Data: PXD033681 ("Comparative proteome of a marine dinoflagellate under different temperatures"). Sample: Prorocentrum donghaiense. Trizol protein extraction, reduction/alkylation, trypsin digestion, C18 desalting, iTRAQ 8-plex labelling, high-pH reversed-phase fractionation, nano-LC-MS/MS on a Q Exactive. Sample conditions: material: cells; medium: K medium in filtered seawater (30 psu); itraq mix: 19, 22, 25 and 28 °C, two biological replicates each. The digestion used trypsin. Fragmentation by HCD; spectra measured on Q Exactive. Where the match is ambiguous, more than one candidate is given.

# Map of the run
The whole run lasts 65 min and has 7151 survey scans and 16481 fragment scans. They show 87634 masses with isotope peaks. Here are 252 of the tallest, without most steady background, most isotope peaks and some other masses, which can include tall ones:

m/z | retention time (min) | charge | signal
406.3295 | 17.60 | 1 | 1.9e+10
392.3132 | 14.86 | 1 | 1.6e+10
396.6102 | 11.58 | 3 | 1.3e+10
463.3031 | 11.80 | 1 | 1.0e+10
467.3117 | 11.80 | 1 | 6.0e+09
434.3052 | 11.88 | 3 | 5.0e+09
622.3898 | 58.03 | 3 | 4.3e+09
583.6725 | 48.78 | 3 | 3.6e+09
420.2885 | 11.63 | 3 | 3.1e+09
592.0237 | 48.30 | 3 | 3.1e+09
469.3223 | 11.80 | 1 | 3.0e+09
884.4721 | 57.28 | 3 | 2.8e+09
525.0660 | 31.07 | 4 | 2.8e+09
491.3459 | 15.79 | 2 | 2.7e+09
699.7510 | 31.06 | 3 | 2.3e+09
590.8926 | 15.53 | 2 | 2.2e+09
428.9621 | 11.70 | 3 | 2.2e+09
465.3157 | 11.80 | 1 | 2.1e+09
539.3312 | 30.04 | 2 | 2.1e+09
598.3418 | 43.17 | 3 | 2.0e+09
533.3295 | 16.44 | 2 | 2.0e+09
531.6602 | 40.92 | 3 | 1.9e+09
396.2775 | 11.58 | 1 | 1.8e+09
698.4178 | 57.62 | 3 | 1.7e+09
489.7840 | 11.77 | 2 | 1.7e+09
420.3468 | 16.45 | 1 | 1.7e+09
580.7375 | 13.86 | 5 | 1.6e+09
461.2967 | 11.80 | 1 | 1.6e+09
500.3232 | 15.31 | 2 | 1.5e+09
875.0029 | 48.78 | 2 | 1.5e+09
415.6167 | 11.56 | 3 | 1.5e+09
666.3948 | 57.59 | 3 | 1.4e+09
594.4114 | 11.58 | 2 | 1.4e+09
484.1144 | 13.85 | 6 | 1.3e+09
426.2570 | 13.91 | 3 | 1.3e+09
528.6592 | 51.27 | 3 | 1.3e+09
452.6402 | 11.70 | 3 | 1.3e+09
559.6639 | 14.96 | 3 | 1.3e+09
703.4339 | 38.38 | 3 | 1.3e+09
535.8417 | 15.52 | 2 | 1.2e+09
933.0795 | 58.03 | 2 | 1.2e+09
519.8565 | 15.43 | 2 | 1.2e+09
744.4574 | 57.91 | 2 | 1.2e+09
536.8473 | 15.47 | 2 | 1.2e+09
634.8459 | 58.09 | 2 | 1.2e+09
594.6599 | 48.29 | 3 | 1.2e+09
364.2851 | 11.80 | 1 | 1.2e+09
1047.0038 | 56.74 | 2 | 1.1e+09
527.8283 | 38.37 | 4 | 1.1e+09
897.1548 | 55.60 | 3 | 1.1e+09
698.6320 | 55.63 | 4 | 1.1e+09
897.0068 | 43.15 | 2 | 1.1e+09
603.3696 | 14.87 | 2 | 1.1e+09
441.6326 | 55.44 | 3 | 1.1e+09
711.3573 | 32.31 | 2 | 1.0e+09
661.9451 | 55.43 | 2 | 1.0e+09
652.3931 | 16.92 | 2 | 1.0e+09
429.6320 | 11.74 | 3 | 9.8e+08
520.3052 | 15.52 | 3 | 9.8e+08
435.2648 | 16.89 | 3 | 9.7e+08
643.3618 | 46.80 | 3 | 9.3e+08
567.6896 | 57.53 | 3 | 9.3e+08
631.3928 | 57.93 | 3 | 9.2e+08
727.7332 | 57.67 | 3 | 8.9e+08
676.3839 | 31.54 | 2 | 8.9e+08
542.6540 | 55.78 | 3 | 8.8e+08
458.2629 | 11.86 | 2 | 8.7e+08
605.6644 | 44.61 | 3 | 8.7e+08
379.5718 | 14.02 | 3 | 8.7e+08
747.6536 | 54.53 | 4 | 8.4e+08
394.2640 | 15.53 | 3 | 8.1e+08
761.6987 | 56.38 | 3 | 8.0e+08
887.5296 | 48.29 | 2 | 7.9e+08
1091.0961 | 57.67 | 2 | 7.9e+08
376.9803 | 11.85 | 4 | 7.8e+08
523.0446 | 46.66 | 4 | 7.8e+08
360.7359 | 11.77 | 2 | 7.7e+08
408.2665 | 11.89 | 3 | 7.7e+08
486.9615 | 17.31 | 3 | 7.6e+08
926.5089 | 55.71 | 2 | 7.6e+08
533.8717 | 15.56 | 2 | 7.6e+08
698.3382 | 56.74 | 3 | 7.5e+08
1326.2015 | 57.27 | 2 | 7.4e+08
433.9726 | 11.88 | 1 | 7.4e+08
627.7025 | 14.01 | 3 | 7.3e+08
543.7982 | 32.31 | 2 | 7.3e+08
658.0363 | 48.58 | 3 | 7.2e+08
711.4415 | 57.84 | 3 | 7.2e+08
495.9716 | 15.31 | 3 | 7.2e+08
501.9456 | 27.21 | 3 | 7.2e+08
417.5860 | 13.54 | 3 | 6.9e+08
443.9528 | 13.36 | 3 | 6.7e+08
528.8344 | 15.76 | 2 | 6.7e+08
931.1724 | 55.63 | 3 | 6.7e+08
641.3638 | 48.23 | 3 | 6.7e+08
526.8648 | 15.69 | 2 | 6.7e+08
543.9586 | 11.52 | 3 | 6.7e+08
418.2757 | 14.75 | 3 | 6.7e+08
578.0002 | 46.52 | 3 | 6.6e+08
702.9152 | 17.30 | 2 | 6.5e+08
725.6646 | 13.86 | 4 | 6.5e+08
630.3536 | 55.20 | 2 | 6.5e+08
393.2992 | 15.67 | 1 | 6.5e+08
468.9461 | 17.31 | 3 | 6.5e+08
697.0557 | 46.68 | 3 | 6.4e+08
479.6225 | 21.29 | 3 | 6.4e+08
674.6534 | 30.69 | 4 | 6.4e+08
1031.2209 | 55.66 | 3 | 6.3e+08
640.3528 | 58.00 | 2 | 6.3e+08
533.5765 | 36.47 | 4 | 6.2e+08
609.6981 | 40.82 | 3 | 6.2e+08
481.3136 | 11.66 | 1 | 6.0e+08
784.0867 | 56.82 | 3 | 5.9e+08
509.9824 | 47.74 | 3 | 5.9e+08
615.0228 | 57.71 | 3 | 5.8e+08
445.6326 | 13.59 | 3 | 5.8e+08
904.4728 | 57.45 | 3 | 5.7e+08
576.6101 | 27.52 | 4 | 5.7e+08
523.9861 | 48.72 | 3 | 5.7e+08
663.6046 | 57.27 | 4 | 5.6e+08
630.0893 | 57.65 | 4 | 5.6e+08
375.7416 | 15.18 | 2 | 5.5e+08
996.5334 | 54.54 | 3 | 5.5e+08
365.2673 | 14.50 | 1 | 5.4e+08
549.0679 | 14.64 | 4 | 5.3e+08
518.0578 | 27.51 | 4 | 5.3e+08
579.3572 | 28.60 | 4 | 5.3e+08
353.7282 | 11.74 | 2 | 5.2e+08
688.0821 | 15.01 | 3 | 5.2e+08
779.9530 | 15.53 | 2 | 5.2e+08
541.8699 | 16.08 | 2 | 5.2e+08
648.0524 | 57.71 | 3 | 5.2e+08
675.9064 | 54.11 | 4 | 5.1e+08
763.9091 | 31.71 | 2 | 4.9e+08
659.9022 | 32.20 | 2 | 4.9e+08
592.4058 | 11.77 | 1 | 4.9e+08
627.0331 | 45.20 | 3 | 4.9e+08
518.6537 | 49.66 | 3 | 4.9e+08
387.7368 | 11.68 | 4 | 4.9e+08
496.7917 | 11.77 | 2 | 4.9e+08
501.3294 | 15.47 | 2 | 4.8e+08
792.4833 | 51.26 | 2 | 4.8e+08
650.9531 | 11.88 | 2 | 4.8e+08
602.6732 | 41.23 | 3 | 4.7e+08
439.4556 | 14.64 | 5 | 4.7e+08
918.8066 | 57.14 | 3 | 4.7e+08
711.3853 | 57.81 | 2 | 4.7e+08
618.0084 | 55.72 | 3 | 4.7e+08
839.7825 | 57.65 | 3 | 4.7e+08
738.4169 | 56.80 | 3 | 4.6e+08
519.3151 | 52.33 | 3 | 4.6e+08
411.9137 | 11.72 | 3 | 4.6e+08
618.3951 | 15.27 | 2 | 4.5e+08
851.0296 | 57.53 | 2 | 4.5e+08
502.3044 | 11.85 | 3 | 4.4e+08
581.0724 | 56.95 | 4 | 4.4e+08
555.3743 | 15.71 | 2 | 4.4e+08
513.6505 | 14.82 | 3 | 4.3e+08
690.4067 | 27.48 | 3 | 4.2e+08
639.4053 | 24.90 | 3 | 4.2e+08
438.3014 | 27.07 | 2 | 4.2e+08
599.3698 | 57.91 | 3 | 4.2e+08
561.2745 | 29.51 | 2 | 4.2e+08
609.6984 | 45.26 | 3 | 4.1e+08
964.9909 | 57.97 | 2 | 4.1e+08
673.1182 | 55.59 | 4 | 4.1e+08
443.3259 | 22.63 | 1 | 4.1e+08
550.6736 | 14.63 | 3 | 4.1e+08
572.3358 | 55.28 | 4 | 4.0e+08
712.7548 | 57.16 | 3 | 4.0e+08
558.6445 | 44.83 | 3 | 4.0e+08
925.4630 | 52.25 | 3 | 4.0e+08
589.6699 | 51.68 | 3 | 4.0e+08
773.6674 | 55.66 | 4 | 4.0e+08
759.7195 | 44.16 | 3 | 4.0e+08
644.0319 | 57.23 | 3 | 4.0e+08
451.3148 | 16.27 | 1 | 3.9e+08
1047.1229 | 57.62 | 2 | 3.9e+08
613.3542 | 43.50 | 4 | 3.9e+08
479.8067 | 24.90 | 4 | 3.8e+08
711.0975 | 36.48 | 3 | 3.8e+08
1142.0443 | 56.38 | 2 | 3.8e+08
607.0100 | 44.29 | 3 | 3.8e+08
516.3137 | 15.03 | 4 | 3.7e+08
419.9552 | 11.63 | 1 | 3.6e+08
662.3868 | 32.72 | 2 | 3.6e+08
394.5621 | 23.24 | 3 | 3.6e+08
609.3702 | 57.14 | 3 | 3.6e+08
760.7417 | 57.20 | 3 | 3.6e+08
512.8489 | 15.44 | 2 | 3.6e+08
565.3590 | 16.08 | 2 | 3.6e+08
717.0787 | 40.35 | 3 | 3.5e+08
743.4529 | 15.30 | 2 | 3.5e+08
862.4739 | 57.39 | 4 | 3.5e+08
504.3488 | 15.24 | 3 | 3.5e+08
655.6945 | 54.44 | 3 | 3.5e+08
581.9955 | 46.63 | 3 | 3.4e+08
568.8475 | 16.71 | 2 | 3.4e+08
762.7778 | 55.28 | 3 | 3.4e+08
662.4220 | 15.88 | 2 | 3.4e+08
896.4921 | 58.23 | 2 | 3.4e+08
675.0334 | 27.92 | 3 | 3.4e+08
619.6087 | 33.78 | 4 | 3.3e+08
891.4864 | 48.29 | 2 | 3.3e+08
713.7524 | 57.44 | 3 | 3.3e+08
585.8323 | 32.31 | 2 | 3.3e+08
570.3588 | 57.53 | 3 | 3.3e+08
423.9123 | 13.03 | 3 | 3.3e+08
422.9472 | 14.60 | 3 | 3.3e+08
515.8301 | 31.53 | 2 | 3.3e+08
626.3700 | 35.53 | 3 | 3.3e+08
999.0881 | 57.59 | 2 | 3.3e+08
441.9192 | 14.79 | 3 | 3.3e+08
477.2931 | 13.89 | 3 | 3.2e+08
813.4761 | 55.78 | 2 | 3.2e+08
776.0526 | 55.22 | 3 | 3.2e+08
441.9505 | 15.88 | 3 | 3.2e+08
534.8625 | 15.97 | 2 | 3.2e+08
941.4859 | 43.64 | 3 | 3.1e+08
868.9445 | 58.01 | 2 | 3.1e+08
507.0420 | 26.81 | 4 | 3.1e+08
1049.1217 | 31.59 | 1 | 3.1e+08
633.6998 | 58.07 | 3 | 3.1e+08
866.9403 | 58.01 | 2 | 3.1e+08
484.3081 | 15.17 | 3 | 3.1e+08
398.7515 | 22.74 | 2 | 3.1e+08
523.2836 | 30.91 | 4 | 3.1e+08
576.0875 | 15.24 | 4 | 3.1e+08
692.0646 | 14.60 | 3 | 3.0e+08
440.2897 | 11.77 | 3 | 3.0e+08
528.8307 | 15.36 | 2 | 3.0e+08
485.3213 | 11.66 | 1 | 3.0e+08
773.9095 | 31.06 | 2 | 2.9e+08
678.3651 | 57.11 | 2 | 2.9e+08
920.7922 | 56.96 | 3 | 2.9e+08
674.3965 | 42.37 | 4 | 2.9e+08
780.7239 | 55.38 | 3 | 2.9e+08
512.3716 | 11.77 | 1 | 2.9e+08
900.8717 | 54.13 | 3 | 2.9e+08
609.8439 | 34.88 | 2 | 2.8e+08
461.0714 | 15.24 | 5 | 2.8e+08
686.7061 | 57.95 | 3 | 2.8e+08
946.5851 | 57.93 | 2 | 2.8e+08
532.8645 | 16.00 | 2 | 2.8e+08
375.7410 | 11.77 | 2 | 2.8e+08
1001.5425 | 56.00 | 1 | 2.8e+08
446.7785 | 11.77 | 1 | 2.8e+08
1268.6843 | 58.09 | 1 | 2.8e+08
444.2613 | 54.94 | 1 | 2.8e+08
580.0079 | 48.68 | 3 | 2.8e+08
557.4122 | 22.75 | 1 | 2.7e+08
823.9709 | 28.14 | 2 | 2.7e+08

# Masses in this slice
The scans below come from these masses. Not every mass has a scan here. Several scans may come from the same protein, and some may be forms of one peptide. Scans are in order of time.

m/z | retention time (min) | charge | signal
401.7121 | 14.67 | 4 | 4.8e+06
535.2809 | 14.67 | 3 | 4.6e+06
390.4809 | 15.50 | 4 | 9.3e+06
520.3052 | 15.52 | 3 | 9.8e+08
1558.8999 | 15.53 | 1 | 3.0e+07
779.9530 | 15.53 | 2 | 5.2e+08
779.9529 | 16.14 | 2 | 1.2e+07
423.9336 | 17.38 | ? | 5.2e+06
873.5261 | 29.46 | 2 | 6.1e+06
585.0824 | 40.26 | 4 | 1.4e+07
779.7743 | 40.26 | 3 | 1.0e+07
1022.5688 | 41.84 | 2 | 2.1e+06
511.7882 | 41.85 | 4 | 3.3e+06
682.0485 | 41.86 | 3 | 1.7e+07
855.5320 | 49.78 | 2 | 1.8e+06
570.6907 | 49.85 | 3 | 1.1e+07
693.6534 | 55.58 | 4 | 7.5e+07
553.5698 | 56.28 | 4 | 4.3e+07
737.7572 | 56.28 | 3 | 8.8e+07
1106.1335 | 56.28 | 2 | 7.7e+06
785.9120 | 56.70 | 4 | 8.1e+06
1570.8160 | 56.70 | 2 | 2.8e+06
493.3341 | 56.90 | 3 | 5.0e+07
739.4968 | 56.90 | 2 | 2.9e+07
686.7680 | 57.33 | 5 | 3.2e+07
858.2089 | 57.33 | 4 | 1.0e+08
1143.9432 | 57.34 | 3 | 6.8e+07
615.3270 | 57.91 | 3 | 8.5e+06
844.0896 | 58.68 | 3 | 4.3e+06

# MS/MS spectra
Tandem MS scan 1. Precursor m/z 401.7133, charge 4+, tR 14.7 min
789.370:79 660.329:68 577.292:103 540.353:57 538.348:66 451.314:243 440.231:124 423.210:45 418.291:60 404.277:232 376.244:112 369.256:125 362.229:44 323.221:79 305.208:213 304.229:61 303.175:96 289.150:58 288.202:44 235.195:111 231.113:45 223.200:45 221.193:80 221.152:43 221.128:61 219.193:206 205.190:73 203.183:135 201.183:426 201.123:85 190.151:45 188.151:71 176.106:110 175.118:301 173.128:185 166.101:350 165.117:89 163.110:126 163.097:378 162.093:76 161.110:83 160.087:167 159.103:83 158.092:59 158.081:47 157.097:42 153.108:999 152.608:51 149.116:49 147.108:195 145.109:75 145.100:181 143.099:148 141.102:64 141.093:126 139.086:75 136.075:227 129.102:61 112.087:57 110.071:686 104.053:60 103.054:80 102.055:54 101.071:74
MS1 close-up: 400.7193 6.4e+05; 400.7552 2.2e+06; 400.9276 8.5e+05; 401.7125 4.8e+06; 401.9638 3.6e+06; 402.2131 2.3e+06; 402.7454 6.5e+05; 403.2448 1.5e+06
Putative peptide: (itraq8)-VFTVEM(ox)HHQR
Confidence: confident, 99%
From: Tr-type G domain-containing protein (PCOR1329_LOCUS42664, A0ABN9TWG1, Prorocentrum cordatum)
Peak identities: Imm-Q 101.07, Imm-E 102.06, Imm-M 104.05, Imm-H 110.07, Imm-R-NH3 112.09, y1-NH3 158.09, y1 175.12, y4 2+ 289.15, y2 303.18, tag ion 305.21, b1 404.28, y3-NH3 423.21, y3 440.23, y4 577.29, y5-CH4SO 660.33, y6-CH4SO 789.37

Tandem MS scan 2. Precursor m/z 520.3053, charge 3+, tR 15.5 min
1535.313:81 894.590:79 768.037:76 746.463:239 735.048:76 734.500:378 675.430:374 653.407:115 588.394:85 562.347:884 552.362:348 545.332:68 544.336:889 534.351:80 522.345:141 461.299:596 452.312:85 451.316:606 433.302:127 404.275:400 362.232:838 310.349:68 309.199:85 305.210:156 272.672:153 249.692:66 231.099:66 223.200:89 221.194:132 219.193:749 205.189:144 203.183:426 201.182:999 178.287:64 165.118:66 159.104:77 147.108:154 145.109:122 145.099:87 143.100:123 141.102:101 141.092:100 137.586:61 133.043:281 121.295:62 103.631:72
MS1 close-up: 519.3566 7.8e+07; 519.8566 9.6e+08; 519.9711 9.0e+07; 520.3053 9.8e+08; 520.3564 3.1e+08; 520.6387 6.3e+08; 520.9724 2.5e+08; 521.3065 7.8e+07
Putative peptide: (itraq8)-GVTIAC(cam)TTK(itraq8)
Confidence: confident, 99%
From: Tr-type G domain-containing protein (PCOR1329_LOCUS42664, A0ABN9TWG1, Prorocentrum cordatum)
Peak identities: Imm-C(cam) 133.04, tag ion 305.21, b1 362.23, a2 433.30, y1 451.32, b2 461.30, a3 534.35, b3-H2O 544.34, y2 552.36, b3 562.35, y3 653.41, b4 675.43, b5 746.46

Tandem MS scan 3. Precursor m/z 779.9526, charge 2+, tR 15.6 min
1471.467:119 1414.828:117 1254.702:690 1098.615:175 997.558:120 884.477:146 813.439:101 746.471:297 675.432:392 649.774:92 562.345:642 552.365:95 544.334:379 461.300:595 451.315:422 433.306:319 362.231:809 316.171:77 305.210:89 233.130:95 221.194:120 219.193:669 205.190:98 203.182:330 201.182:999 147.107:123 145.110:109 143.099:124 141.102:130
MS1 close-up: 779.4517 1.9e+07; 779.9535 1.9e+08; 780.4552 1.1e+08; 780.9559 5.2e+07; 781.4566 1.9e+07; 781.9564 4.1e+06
Same neutral mass as scan 2, in a different charge state and at about the same time. Shared peaks include that scan's b1, b2, b3, b4, b5, y1 and y2.
Putative peptide: (itraq8)-GVTIAC(cam)TTK(itraq8)
Confidence: confident, 99%
From: Tr-type G domain-containing protein (PCOR1329_LOCUS42664, A0ABN9TWG1, Prorocentrum cordatum)
Peak identities: tag ion 305.21, b1 362.23, a2 433.31, y1 451.32, b2 461.30, b3-H2O 544.33, y2 552.37, b3 562.35, b4 675.43, b5 746.47, y4 813.44, y5 884.48, y6 997.56, y7 1098.62

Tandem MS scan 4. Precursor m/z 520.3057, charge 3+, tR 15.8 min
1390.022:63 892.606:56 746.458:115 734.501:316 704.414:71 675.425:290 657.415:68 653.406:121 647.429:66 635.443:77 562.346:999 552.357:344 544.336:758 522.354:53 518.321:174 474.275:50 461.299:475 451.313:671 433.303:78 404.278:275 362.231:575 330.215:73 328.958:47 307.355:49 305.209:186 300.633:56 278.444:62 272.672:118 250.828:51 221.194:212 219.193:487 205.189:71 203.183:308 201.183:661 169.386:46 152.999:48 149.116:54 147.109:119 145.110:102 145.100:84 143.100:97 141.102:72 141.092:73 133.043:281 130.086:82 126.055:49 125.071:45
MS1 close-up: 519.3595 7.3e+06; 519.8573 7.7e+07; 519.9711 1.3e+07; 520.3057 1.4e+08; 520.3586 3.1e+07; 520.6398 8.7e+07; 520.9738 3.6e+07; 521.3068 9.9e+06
Same precursor as scan 2 and at about the same time. The peaks in common include scan 2's b1, b2, b3, b4, b5, y1, y2 and y3.
Putative peptide: (itraq8)-GVTIAC(cam)TTK(itraq8)
Confidence: confident, 99%
From: Tr-type G domain-containing protein (PCOR1329_LOCUS42664, A0ABN9TWG1, Prorocentrum cordatum)
Peak identities: Imm-C(cam) 133.04, tag ion 305.21, b1 362.23, a2 433.30, y1 451.31, b2 461.30, b3-H2O 544.34, y2 552.36, b3 562.35, a4 647.43, y3 653.41, b4-H2O 657.42, b4 675.43, b5 746.46

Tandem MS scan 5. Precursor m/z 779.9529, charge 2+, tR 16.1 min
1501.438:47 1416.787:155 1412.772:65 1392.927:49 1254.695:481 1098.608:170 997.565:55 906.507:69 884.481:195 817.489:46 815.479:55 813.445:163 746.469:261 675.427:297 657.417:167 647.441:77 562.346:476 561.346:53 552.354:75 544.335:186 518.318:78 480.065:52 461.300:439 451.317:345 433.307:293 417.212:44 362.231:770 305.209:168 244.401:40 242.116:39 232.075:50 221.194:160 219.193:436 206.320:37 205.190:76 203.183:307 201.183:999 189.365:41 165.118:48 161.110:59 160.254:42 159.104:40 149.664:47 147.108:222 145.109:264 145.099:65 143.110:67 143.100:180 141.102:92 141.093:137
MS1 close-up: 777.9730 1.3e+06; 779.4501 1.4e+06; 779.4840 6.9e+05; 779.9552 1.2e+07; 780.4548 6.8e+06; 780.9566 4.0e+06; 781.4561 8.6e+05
The same precursor as scan 3. Shared peaks include scan 3's b3, b4, b5, y1, y4, y5, y6 and y7.
Putative peptide: (itraq8)-GVTIAC(cam)TTK(itraq8)
Confidence: confident, 99%
From: Tr-type G domain-containing protein (PCOR1329_LOCUS42664, A0ABN9TWG1, Prorocentrum cordatum)
Peak identities: int. AC(cam) 232.08, tag ion 305.21, b1 362.23, a2 433.31, y1 451.32, b2 461.30, b3-H2O 544.34, b3 562.35, a4 647.44, b4-H2O 657.42, b4 675.43, b5 746.47, y4 813.45, y5 884.48, b6 906.51, y6 997.57, y7 1098.61

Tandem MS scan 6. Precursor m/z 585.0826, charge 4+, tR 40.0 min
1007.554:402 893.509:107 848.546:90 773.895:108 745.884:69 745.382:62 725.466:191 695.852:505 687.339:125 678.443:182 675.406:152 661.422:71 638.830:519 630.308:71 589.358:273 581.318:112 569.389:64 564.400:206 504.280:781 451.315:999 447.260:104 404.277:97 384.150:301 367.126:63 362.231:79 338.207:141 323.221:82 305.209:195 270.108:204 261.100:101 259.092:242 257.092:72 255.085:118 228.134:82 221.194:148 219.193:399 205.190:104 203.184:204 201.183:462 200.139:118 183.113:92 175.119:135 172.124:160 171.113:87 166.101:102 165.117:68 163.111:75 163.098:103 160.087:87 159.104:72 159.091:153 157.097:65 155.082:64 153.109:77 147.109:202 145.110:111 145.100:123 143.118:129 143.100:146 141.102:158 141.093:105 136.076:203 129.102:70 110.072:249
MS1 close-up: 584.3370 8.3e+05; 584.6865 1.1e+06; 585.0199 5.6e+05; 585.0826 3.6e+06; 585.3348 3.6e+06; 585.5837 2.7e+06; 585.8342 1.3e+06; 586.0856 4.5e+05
Putative peptide: (itraq8)-RVDFANPGDNVGLNIK(itraq8)
Confidence: confident, 99%
From: Tr-type G domain-containing protein (PCOR1329_LOCUS42664, A0ABN9TWG1, Prorocentrum cordatum)
Peak identities: int. VG-CO 129.10, int. GL-CO 143.12, int. PG 155.08, int. VG 157.10, int. GL 171.11, int. LN-CO 200.14, int. LN 228.13, int. PGD 270.11, tag ion 305.21, b3 2+ 338.21, int. NPGD 384.15, b5 2+ 447.26, y1 451.32, b6 2+ 504.28, y2 564.40, b8 2+ 581.32, b9 2+ 638.83, y3-NH3 661.42, b3 675.41, y3 678.44, b10-NH3 2+ 687.34, b10 2+ 695.85, b11 2+ 745.38, b11 2+ isotope 745.88, b12 2+ 773.90, y5 848.55, b5 893.51, b6 1007.55

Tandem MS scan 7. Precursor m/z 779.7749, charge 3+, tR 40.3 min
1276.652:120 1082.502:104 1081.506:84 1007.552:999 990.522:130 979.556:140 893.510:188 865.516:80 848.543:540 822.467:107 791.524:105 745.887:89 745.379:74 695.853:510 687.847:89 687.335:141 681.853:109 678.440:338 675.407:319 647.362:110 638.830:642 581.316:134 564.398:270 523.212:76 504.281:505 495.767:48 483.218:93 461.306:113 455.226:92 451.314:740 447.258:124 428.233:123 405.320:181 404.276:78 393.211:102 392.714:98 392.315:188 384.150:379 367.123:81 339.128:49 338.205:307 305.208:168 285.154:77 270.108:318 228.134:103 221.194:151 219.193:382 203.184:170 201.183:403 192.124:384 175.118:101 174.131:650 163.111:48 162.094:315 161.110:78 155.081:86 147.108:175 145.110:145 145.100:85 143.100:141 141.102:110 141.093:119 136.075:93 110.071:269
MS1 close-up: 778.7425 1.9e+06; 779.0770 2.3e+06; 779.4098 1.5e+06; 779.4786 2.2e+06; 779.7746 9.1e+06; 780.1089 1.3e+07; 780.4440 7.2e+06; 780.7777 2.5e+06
The same neutral mass as scan 6, at another charge and at about the same time. Shared peaks include that scan's b8 2+, b9 2+, b10 2+, b11 2+, y1, y2, y3 and y5.
Putative peptide: (itraq8)-RVDFANPGDNVGLNIK(itraq8)
Confidence: confident, 99%
From: Tr-type G domain-containing protein (PCOR1329_LOCUS42664, A0ABN9TWG1, Prorocentrum cordatum)
Peak identities: int. PG 155.08, int. LN 228.13, int. PGD 270.11, int. GLN 285.15, tag ion 305.21, b3 2+ 338.21, int. NPGD 384.15, b5 2+ 447.26, y1 451.31, b1 461.31, int. PGDNV 483.22, b6-NH3 2+ 495.77, b6 2+ 504.28, y2 564.40, b8 2+ 581.32, b9 2+ 638.83, b3 675.41, y3 678.44, b10-NH3 2+ 687.34, b10 2+ 695.85, b11 2+ 745.38, b11 2+ isotope 745.89, y4 791.52, b4 822.47, y5 848.54, a5 865.52, b5 893.51, a6 979.56, b6-NH3 990.52, b6 1007.55, b9 1276.65

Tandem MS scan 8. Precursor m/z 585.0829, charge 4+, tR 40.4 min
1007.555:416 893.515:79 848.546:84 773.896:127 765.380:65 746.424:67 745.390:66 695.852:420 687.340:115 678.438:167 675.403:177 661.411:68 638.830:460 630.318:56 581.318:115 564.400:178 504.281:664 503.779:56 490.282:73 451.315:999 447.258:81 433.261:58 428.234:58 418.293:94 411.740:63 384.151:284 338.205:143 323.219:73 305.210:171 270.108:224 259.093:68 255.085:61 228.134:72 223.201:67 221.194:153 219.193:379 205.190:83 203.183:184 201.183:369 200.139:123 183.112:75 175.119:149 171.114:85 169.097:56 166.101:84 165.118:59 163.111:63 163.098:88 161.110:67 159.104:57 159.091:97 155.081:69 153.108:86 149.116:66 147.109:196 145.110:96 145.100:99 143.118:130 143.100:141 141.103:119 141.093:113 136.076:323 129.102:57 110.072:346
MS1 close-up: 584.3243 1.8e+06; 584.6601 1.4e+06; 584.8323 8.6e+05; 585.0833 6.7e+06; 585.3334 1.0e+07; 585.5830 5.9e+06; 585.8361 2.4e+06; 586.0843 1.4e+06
The same neutral mass as scan 7, in a different charge state and at about the same time. Recurring here: scan 7's b8 2+, b9 2+, b10 2+, b11 2+, y1, y2, y3 and y5.
Putative peptide: (itraq8)-RVDFANPGDNVGLNIK(itraq8)
Confidence: confident, 99%
From: Tr-type G domain-containing protein (PCOR1329_LOCUS42664, A0ABN9TWG1, Prorocentrum cordatum)
Peak identities: int. GL-CO 143.12, int. PG 155.08, int. GL 171.11, int. LN-CO 200.14, int. LN 228.13, int. PGD 270.11, tag ion 305.21, b3 2+ 338.21, int. NPGD 384.15, b4 2+ 411.74, b5 2+ 447.26, y1 451.32, b6 2+ 504.28, y2 564.40, b8 2+ 581.32, b9-NH3 2+ 630.32, b9 2+ 638.83, y3-NH3 661.41, b3 675.40, y3 678.44, b10-NH3 2+ 687.34, b10 2+ 695.85, b11 2+ 745.39, b12-NH3 2+ 765.38, b12 2+ 773.90, y5 848.55, b5 893.52, b6 1007.56

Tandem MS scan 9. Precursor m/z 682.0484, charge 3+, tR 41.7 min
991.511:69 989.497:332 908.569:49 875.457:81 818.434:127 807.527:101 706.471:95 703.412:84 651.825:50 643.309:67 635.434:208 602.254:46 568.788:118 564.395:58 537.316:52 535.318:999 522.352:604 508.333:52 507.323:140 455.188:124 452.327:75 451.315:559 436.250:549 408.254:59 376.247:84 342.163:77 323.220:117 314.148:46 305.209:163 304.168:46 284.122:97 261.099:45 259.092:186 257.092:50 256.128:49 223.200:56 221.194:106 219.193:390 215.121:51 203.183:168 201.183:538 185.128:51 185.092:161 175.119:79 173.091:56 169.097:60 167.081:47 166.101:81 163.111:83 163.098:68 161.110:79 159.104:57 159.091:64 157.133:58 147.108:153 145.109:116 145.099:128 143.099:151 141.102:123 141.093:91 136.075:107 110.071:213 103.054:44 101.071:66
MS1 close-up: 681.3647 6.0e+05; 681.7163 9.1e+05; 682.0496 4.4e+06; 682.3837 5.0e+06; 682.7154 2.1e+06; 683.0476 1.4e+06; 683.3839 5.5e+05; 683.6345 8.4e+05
Putative peptide: (itraq8)-MVPADGNFTTAIAK(itraq8)
Confidence: confident, 99%
From: Tr-type G domain-containing protein (PCOR1329_LOCUS42664, A0ABN9TWG1, Prorocentrum cordatum)
Peak identities: int. PA-CO 141.10, int. AI-CO 157.13, int. PA 169.10, int. TA 173.09, int. AI 185.13, int. PAD 284.12, tag ion 305.21, a1 408.25, b1 436.25, y1 451.32, int. PADGN 455.19, a2 507.32, y2 522.35, b2 535.32, int. PADGNF 602.25, y3 635.43, b4 703.41, y4 706.47, y5 807.53, b5 818.43, b6 875.46, y6 908.57, b7 989.50

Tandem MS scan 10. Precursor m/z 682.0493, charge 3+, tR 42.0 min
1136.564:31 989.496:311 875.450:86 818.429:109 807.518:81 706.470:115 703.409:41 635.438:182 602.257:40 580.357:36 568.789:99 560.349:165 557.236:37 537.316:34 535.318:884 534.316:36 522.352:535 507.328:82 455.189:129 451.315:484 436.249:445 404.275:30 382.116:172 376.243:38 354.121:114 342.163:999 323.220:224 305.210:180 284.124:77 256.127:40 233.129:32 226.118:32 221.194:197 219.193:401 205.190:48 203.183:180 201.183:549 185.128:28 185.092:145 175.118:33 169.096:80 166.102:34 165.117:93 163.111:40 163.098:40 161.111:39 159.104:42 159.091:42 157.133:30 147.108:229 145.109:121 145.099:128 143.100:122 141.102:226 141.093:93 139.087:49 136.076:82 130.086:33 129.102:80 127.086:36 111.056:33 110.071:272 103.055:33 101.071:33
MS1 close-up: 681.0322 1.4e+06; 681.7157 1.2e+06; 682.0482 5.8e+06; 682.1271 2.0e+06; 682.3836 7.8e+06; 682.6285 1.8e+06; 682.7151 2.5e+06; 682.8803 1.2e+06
The same precursor as scan 9 and at about the same time. The peaks in common include scan 9's b5, b6, b7, y1, y2, y3, y4 and y5.
Putative peptide: (itraq8)-MVPADGNFTTAIAK(itraq8)
Confidence: confident, 99%
From: Tr-type G domain-containing protein (PCOR1329_LOCUS42664, A0ABN9TWG1, Prorocentrum cordatum)
Peak identities: int. PAD 284.12, tag ion 305.21, b1 436.25, y1 451.32, int. PADGN 455.19, a2 507.33, y2 522.35, b2 535.32, y3 635.44, b4 703.41, y4 706.47, y5 807.52, b5 818.43, b6 875.45, b7 989.50, b8 1136.56

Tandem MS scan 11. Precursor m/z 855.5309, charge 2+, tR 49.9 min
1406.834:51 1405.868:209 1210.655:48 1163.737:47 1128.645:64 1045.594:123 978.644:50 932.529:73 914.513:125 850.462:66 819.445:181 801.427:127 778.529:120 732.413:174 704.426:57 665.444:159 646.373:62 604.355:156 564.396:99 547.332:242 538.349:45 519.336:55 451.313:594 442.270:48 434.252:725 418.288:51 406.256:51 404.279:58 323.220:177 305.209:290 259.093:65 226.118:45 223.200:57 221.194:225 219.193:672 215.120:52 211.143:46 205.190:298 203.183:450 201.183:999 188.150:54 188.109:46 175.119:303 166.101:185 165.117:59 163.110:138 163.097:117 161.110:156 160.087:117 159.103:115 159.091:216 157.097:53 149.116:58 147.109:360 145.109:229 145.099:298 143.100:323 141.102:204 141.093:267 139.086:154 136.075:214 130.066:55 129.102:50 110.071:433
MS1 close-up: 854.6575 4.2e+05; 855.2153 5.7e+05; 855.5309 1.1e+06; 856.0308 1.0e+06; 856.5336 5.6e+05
Putative peptide: (itraq8)-ELGQSILTLK(itraq8)
Confidence: confident, 99%
From: Cilia- and flagella-associated protein 206 (PCOR1329_LOCUS70294, A0ABN9WWD7, Prorocentrum cordatum)
Peak identities: tag ion 305.21, a1 406.26, b1 434.25, y1 451.31, a2 519.34, b2 547.33, y2 564.40, b3 604.36, y3 665.44, b4 732.41, y4 778.53, b5-H2O 801.43, b5 819.45, b6-H2O 914.51, b6 932.53, y6 978.64, b8-H2O 1128.65

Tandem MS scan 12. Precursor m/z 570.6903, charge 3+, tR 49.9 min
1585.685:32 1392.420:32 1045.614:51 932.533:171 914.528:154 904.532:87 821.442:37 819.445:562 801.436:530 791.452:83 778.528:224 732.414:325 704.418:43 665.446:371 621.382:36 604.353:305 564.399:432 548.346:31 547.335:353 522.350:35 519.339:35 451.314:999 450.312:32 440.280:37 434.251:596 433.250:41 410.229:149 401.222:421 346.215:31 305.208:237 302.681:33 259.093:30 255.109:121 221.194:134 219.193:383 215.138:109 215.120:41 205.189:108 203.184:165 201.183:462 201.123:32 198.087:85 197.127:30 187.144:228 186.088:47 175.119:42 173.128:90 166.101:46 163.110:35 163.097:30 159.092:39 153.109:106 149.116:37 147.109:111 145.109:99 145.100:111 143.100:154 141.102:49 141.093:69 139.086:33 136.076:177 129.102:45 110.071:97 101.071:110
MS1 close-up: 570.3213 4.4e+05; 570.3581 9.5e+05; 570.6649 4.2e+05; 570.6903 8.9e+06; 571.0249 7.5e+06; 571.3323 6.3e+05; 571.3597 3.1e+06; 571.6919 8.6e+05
Same neutral mass as scan 11, in a different charge state and at about the same time. The peaks in common include that scan's b3, b4, b5, b6, y1, y2, y3 and y4.
Putative peptide: (itraq8)-ELGQSILTLK(itraq8)
Confidence: confident, 99%
From: Cilia- and flagella-associated protein 206 (PCOR1329_LOCUS70294, A0ABN9WWD7, Prorocentrum cordatum)
Peak identities: Imm-Q 101.07, int. SI-CO 173.13, int. GQ 186.09, int. LT-CO 187.14, int. LT-H2O 197.13, int. SI 201.12, int. LT 215.14, tag ion 305.21, b1 434.25, y1 451.31, a2 519.34, b2 547.34, y2 564.40, b3 604.35, y3 665.45, a4 704.42, b4 732.41, y4 778.53, a5 791.45, b5-H2O 801.44, b5 819.45, a6 904.53, b6-H2O 914.53, b6 932.53, b7 1045.61

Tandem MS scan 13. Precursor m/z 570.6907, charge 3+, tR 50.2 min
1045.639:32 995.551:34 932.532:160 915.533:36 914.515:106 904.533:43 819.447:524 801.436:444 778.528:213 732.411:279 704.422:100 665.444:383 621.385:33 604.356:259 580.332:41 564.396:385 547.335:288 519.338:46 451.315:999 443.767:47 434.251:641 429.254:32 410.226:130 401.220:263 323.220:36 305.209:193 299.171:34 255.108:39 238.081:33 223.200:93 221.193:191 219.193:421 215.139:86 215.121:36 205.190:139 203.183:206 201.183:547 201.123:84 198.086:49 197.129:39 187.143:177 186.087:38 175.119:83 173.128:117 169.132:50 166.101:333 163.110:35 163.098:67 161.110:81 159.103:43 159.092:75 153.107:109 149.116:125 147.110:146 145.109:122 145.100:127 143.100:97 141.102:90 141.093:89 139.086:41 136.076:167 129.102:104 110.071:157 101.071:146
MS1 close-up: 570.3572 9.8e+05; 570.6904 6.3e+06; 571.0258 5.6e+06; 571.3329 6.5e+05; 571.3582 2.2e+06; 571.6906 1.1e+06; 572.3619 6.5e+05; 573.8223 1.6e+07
Same precursor as scan 12 and at about the same time. Recurring here: that scan's b3, b4, b5, b6, y1, y2, y3 and y4.
Putative peptide: (itraq8)-ELGQSILTLK(itraq8)
Confidence: confident, 99%
From: Cilia- and flagella-associated protein 206 (PCOR1329_LOCUS70294, A0ABN9WWD7, Prorocentrum cordatum)
Peak identities: Imm-Q 101.07, int. SI-CO 173.13, int. GQ 186.09, int. LT-CO 187.14, int. LT-H2O 197.13, int. SI 201.12, int. LT 215.14, int. LGQ 299.17, tag ion 305.21, b1 434.25, y1 451.32, a2 519.34, b2 547.34, y2 564.40, b3 604.36, y3 665.44, a4 704.42, b4 732.41, y4 778.53, b5-H2O 801.44, b5 819.45, a6 904.53, b6-H2O 914.52, b6 932.53

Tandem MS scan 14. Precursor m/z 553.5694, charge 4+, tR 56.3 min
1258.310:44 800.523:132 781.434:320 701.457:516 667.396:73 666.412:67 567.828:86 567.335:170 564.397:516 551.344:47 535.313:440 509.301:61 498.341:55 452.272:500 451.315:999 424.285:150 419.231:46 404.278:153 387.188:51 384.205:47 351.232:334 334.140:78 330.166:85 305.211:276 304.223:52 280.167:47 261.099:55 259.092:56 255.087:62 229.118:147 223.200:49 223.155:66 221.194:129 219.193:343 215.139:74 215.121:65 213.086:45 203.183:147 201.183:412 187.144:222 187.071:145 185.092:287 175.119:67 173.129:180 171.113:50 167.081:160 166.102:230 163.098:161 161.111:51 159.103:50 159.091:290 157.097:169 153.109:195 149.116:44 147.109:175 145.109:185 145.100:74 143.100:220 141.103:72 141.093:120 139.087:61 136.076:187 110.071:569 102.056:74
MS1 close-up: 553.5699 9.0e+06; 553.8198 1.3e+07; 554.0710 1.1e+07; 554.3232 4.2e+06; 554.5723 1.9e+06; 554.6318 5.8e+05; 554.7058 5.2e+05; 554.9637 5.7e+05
Putative peptide: (itraq8)-FTLDPSLGEFVHIK(itraq8)
Confidence: confident, 99%
From: Fructose-1,6-bisphosphatase, cytosolic (PCOR1329_LOCUS31369, A0ABN9SPK8, Prorocentrum cordatum)
Peak identities: Imm-E 102.06, Imm-H 110.07, tag ion 305.21, int. TLD 330.17, int. GEF 334.14, y3 2+ 351.23, int. SLGE 387.19, a1 424.29, y1 451.32, b1 452.27, b2-H2O 535.31, y2 564.40, y7 2+ 567.34, b3 666.41, y9 2+ 667.40, y3 701.46, b4 781.43, y4 800.52

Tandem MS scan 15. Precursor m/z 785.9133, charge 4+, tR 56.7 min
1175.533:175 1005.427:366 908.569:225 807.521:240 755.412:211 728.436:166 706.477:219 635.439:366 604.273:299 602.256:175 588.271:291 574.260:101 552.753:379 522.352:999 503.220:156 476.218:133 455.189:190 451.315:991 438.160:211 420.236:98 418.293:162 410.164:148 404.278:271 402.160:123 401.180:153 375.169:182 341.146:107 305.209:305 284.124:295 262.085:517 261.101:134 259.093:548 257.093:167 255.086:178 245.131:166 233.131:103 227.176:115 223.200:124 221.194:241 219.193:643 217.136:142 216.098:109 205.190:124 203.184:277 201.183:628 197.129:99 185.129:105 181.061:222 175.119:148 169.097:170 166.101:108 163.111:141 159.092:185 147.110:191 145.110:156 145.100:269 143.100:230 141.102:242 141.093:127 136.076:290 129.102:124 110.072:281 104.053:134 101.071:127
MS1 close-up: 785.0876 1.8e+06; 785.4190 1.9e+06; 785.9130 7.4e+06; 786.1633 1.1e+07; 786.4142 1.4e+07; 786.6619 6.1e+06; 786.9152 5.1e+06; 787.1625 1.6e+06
Relative to scan 10, the neutral mass is about 1096.50 Da heavier. Recurring here: that scan's y1, y2, y3, y4 and y5.
Putative peptide: NM(ox)ITGASQADVALIMVPADGNFTTAIAK(itraq8)
Confidence: fairly confident, 90%
From: Tr-type G domain-containing protein (PCOR1329_LOCUS42664, A0ABN9TWG1, Prorocentrum cordatum)
Peak identities: Imm-Q 101.07, Imm-M 104.05, int. GAS 216.10, b2 262.09, int. PAD 284.12, int. PADG 341.15, b3 375.17, int. SQAD 402.16, y1 451.32, int. PADGN 455.19, b4 476.22, y2 522.35, int. PADGNF 602.26, b6 604.27, y3 635.44, y4 706.48, y12 2+ 755.41, y5 807.52, y6 908.57, b10 1005.43, b12 1175.53

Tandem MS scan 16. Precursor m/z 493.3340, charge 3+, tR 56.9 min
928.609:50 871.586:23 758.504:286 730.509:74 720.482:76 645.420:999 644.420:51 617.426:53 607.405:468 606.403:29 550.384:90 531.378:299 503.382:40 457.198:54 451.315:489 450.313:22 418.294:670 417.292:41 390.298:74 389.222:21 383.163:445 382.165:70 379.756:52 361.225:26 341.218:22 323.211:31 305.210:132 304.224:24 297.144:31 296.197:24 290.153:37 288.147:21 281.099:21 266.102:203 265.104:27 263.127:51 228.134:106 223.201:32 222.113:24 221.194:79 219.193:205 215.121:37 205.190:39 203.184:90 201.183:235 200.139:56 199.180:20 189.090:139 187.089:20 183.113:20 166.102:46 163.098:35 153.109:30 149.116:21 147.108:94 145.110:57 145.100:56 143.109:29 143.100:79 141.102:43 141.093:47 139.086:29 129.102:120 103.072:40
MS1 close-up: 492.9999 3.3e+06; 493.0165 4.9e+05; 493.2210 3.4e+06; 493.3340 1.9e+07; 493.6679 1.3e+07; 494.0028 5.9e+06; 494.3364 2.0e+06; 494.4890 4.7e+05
Putative peptide: (itraq8)-LINLLGVK(itraq8)
Confidence: confident, 99%
From: Tr-type G domain-containing protein (PCOR1329_LOCUS42664, A0ABN9TWG1, Prorocentrum cordatum)
Peak identities: int. IN-CO 200.14, int. IN 228.13, tag ion 305.21, int. INL 341.22, a1 390.30, y5 2+ 417.29, b1 418.29, y1 451.32, a2 503.38, b2 531.38, y2 550.38, y3 607.41, a3 617.43, b3 645.42, y4 720.48, a4 730.51, b4 758.50, b5 871.59, b6 928.61

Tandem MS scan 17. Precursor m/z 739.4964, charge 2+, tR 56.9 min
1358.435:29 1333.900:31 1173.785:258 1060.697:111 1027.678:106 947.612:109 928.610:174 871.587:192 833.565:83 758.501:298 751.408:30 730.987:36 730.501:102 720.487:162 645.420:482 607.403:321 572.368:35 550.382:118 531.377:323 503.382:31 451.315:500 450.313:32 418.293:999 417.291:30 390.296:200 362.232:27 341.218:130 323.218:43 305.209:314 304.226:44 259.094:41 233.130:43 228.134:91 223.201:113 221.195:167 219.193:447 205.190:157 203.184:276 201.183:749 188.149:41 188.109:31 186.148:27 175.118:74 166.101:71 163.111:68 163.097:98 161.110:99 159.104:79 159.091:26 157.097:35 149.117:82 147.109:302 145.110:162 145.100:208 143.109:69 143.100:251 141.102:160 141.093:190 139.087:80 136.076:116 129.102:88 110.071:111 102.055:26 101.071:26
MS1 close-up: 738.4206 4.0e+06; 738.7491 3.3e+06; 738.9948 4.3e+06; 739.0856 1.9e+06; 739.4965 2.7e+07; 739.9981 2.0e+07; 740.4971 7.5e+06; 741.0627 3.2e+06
Same neutral mass as scan 16, at another charge and at about the same time. The peaks in common include scan 16's b4, b5, b6, y1, y2, y3, y4 and y5 2+.
Putative peptide: (itraq8)-LINLLGVK(itraq8)
Confidence: confident, 99%
From: Tr-type G domain-containing protein (PCOR1329_LOCUS42664, A0ABN9TWG1, Prorocentrum cordatum)
Peak identities: int. GV-CO 129.10, int. GV 157.10, int. IN 228.13, tag ion 305.21, int. INL 341.22, a1 390.30, y5 2+ 417.29, b1 418.29, y1 451.32, a2 503.38, b2 531.38, y2 550.38, y3 607.40, b3 645.42, y4 720.49, precursor-NH3 2+ 730.99, b4 758.50, y5 833.57, b5 871.59, b6 928.61, y6 947.61, b7 1027.68, y7 1060.70

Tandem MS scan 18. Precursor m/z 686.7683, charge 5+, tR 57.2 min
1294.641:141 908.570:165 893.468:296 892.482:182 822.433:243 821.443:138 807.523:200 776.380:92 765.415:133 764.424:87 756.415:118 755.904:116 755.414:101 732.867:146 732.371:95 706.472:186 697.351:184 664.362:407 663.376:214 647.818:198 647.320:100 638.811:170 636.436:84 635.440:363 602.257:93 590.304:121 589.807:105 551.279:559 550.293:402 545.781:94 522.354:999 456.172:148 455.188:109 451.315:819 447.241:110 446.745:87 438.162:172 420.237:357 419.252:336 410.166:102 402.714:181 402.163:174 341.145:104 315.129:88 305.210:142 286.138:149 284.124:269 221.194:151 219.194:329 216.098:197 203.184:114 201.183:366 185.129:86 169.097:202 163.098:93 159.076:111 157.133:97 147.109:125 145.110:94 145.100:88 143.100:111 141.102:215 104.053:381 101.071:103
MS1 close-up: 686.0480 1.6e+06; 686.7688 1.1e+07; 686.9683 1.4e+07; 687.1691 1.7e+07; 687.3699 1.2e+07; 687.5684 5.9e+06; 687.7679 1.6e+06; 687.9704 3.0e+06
Putative peptide: (itraq8)-N(deam)MITGASQADVALIMVPADGNFTTAIAK(itraq8)
Confidence: tentative, 40%
Runners-up: (itraq8)-NMITGASQ(deam)ADVALIMVPADGNFTTAIAK(itraq8) (doubtful, 35%); (itraq8)-NMITGASQADVALIMVPADGN(deam)FTTAIAK(itraq8) (doubtful, 15%)
From: Tr-type G domain-containing protein (PCOR1329_LOCUS42664, A0ABN9TWG1, Prorocentrum cordatum)
Peak identities (best match): Imm-Q 101.07, Imm-M 104.05, int. PA-CO 141.10, int. AL-CO 157.13, int. TG 159.08, int. PA 169.10, int. AL 185.13, int. SQ 216.10, int. PAD 284.12, int. ADV 286.14, tag ion 305.21, int. QAD 315.13, int. PADG 341.15, int. SQAD 402.16, b1 420.24, y1 451.32, int. PADGN 455.19, y2 522.35, b2 551.28, int. PADGNF 602.26, y3 635.44, b3 664.36, y4 706.47, y12 2+ 755.41, b4 765.42, y5 807.52, b5 822.43, b6 893.47, y6 908.57

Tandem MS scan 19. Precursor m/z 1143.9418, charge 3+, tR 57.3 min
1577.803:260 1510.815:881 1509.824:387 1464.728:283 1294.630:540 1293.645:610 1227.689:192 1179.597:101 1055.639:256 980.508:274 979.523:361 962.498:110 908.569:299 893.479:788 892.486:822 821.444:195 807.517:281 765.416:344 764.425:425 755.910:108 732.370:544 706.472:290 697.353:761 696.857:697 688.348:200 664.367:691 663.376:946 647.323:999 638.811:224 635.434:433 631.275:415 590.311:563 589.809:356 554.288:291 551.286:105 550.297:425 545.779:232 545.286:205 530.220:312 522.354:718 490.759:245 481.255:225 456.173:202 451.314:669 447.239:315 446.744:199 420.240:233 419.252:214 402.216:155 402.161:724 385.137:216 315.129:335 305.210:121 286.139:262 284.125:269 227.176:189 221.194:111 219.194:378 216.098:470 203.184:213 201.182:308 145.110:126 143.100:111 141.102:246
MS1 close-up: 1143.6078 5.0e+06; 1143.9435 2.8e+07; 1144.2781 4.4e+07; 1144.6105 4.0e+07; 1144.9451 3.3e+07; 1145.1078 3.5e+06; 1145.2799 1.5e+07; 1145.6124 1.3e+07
Compared with scan 15, this peptide measures about 289.18 Da heavier. The peaks in common include that scan's y1, y2, y3, y4, y5 and y6.
Putative peptide: (itraq8)-NMITGASQADVALIMVPADGN(deam)FTTAIAK(itraq8)
Confidence: fairly confident, 95%
From: Tr-type G domain-containing protein (PCOR1329_LOCUS42664, A0ABN9TWG1, Prorocentrum cordatum)
Peak identities: int. GAS 216.10, int. PAD 284.13, int. ADV 286.14, tag ion 305.21, int. QAD 315.13, int. SQAD 402.16, b1 419.25, y1 451.31, int. PADGN(deam) 456.17, y2 522.35, b2 550.30, y3 635.43, b3 663.38, y4 706.47, y12 2+ 755.91, b4 764.43, y5 807.52, b5 821.44, b6 892.49, y6 908.57, b7-NH3 962.50, b7 979.52, y7 1055.64, y9 1227.69, b10 1293.65, y12 1510.82

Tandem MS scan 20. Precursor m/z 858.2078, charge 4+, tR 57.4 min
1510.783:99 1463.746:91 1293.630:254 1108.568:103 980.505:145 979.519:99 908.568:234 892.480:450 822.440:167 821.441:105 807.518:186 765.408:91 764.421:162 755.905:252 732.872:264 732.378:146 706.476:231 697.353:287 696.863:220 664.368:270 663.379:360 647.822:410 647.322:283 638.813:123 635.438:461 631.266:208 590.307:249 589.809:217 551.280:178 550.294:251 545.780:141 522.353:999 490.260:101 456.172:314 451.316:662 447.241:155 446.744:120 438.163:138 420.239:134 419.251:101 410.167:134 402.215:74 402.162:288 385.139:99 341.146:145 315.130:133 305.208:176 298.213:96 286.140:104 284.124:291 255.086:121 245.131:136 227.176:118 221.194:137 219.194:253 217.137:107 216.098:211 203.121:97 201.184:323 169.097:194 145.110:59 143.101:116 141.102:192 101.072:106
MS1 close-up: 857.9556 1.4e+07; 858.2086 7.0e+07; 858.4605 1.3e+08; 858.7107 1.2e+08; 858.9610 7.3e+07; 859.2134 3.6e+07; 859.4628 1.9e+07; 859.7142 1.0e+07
Same neutral mass as scan 19, in a different charge state and at about the same time. The peaks in common include that scan's y1, y2, y3, y4, y5, y6, y12 and y12 2+.
Putative peptide: (itraq8)-NMITGASQADVALIMVPADGN(deam)FTTAIAK(itraq8)
Confidence: fairly confident, 90%
From: Tr-type G domain-containing protein (PCOR1329_LOCUS42664, A0ABN9TWG1, Prorocentrum cordatum)
Peak identities: Imm-Q 101.07, int. GAS 216.10, int. PAD 284.12, int. ADV 286.14, int. ALI 298.21, int. QAD 315.13, int. PADG 341.15, int. SQAD 402.16, b1 419.25, y1 451.32, int. PADGN(deam) 456.17, y2 522.35, b2 550.29, y3 635.44, b3 663.38, y4 706.48, y12 2+ 755.91, b4 764.42, y5 807.52, b5 821.44, b6 892.48, y6 908.57, b7 979.52, b10 1293.63, b12 1463.75, y12 1510.78

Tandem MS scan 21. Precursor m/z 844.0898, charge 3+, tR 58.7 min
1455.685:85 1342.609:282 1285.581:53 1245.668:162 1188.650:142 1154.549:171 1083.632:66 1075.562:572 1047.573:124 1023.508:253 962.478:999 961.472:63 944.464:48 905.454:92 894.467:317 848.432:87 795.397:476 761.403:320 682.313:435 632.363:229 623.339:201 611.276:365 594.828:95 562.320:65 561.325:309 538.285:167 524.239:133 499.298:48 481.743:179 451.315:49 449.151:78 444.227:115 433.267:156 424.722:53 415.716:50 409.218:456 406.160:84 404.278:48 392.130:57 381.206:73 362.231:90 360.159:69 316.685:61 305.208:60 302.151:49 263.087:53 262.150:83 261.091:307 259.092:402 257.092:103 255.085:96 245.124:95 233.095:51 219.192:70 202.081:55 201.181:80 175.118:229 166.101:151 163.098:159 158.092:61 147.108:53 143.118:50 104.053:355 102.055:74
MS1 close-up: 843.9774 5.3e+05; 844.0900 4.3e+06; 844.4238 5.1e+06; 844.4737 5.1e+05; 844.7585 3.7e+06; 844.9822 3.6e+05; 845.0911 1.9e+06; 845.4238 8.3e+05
Putative peptide: (itraq8)-GAQAESGGIIGMMEVIASDFSR
Confidence: confident, 99%
From: Uncharacterized protein (PCOR1329_LOCUS43990, A0ABN9U020, Prorocentrum cordatum)
Peak identities: Imm-E 102.06, Imm-M 104.05, y1-NH3 158.09, y1 175.12, int. SGG 202.08, int. ME-CO 233.10, y2-NH3 245.12, int. ME 261.09, y2 262.15, int. MM 263.09, int. IGM 302.15, tag ion 305.21, int. MEV 360.16, b1 362.23, int. MME 392.13, y3 409.22, b2 433.27, int. GMME 449.15, y4 524.24, b3 561.33, y5 611.28, b4 632.36, y6 682.31, b5 761.40, y7 795.40, b6 848.43, y8 894.47, b7 905.45, b8-H2O 944.46, b8 962.48, y9 1023.51, a9 1047.57, b9 1075.56, y10 1154.55, b10 1188.65, b11 1245.67, y11 1285.58, y12 1342.61, y13 1455.69

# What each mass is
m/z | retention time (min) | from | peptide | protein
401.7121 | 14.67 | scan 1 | (itraq8)-VFTVEM(ox)HHQR | Tr-type G domain-containing protein (A0ABN9TWG1)
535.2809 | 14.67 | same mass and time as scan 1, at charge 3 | (itraq8)-VFTVEM(ox)HHQR | Tr-type G domain-containing protein (A0ABN9TWG1)
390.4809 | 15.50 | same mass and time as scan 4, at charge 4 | (itraq8)-GVTIAC(cam)TTK(itraq8) | Tr-type G domain-containing protein (A0ABN9TWG1)
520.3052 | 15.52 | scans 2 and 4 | (itraq8)-GVTIAC(cam)TTK(itraq8) | Tr-type G domain-containing protein (A0ABN9TWG1)
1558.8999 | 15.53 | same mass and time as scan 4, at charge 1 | (itraq8)-GVTIAC(cam)TTK(itraq8) | Tr-type G domain-containing protein (A0ABN9TWG1)
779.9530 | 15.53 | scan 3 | (itraq8)-GVTIAC(cam)TTK(itraq8) | Tr-type G domain-containing protein (A0ABN9TWG1)
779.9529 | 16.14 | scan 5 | (itraq8)-GVTIAC(cam)TTK(itraq8) | Tr-type G domain-containing protein (A0ABN9TWG1)
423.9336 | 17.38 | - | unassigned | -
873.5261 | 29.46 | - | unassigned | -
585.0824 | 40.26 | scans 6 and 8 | (itraq8)-RVDFANPGDNVGLNIK(itraq8) | Tr-type G domain-containing protein (A0ABN9TWG1)
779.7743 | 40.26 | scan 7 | (itraq8)-RVDFANPGDNVGLNIK(itraq8) | Tr-type G domain-containing protein (A0ABN9TWG1)
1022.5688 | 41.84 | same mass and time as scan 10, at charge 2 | (itraq8)-MVPADGNFTTAIAK(itraq8) | Tr-type G domain-containing protein (A0ABN9TWG1)
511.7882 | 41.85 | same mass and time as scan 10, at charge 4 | (itraq8)-MVPADGNFTTAIAK(itraq8) | Tr-type G domain-containing protein (A0ABN9TWG1)
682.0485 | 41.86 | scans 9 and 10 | (itraq8)-MVPADGNFTTAIAK(itraq8) | Tr-type G domain-containing protein (A0ABN9TWG1)
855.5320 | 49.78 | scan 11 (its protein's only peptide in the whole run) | (itraq8)-ELGQSILTLK(itraq8) | Cilia- and flagella-associated protein 206 (A0ABN9WWD7) (rests on one peptide)
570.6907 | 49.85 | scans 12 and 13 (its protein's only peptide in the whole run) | (itraq8)-ELGQSILTLK(itraq8) | Cilia- and flagella-associated protein 206 (A0ABN9WWD7) (rests on one peptide)
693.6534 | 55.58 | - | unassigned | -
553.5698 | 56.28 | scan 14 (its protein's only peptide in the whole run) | (itraq8)-FTLDPSLGEFVHIK(itraq8) | Fructose-1,6-bisphosphatase, cytosolic (A0ABN9SPK8) (rests on one peptide)
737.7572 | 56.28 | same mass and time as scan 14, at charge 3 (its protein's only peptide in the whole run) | (itraq8)-FTLDPSLGEFVHIK(itraq8) | Fructose-1,6-bisphosphatase, cytosolic (A0ABN9SPK8) (rests on one peptide)
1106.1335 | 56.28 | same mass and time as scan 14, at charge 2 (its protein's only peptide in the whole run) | (itraq8)-FTLDPSLGEFVHIK(itraq8) | Fructose-1,6-bisphosphatase, cytosolic (A0ABN9SPK8) (rests on one peptide)
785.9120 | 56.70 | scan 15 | NM(ox)ITGASQADVALIMVPADGNFTTAIAK(itraq8) | Tr-type G domain-containing protein (A0ABN9TWG1)
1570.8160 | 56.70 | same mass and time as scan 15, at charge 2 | NM(ox)ITGASQADVALIMVPADGNFTTAIAK(itraq8) | Tr-type G domain-containing protein (A0ABN9TWG1)
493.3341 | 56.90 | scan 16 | (itraq8)-LINLLGVK(itraq8) | Tr-type G domain-containing protein (A0ABN9TWG1)
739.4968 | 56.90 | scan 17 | (itraq8)-LINLLGVK(itraq8) | Tr-type G domain-containing protein (A0ABN9TWG1)
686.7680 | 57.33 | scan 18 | (itraq8)-N(deam)MITGASQADVALIMVPADGNFTTAIAK(itraq8) (uncertain) | Tr-type G domain-containing protein (A0ABN9TWG1)
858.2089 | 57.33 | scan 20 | (itraq8)-NMITGASQADVALIMVPADGN(deam)FTTAIAK(itraq8) | Tr-type G domain-containing protein (A0ABN9TWG1)
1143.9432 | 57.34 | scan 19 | (itraq8)-NMITGASQADVALIMVPADGN(deam)FTTAIAK(itraq8) | Tr-type G domain-containing protein (A0ABN9TWG1)
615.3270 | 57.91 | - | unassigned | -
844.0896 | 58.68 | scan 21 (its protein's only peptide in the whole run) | (itraq8)-GAQAESGGIIGMMEVIASDFSR | Uncharacterized protein (A0ABN9U020) (rests on one peptide)

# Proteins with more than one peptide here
- Scans 1, 2, 3, 4, 5, 6, 7, 8, 9, 10, 15, 16, 17, 18, 19 and 20: 6 peptides of Tr-type G domain-containing protein (PCOR1329_LOCUS42664, A0ABN9TWG1, Prorocentrum cordatum). These scans cover residues 557-565, 588-615, 633-640 and 793-817 of its 2461 residues.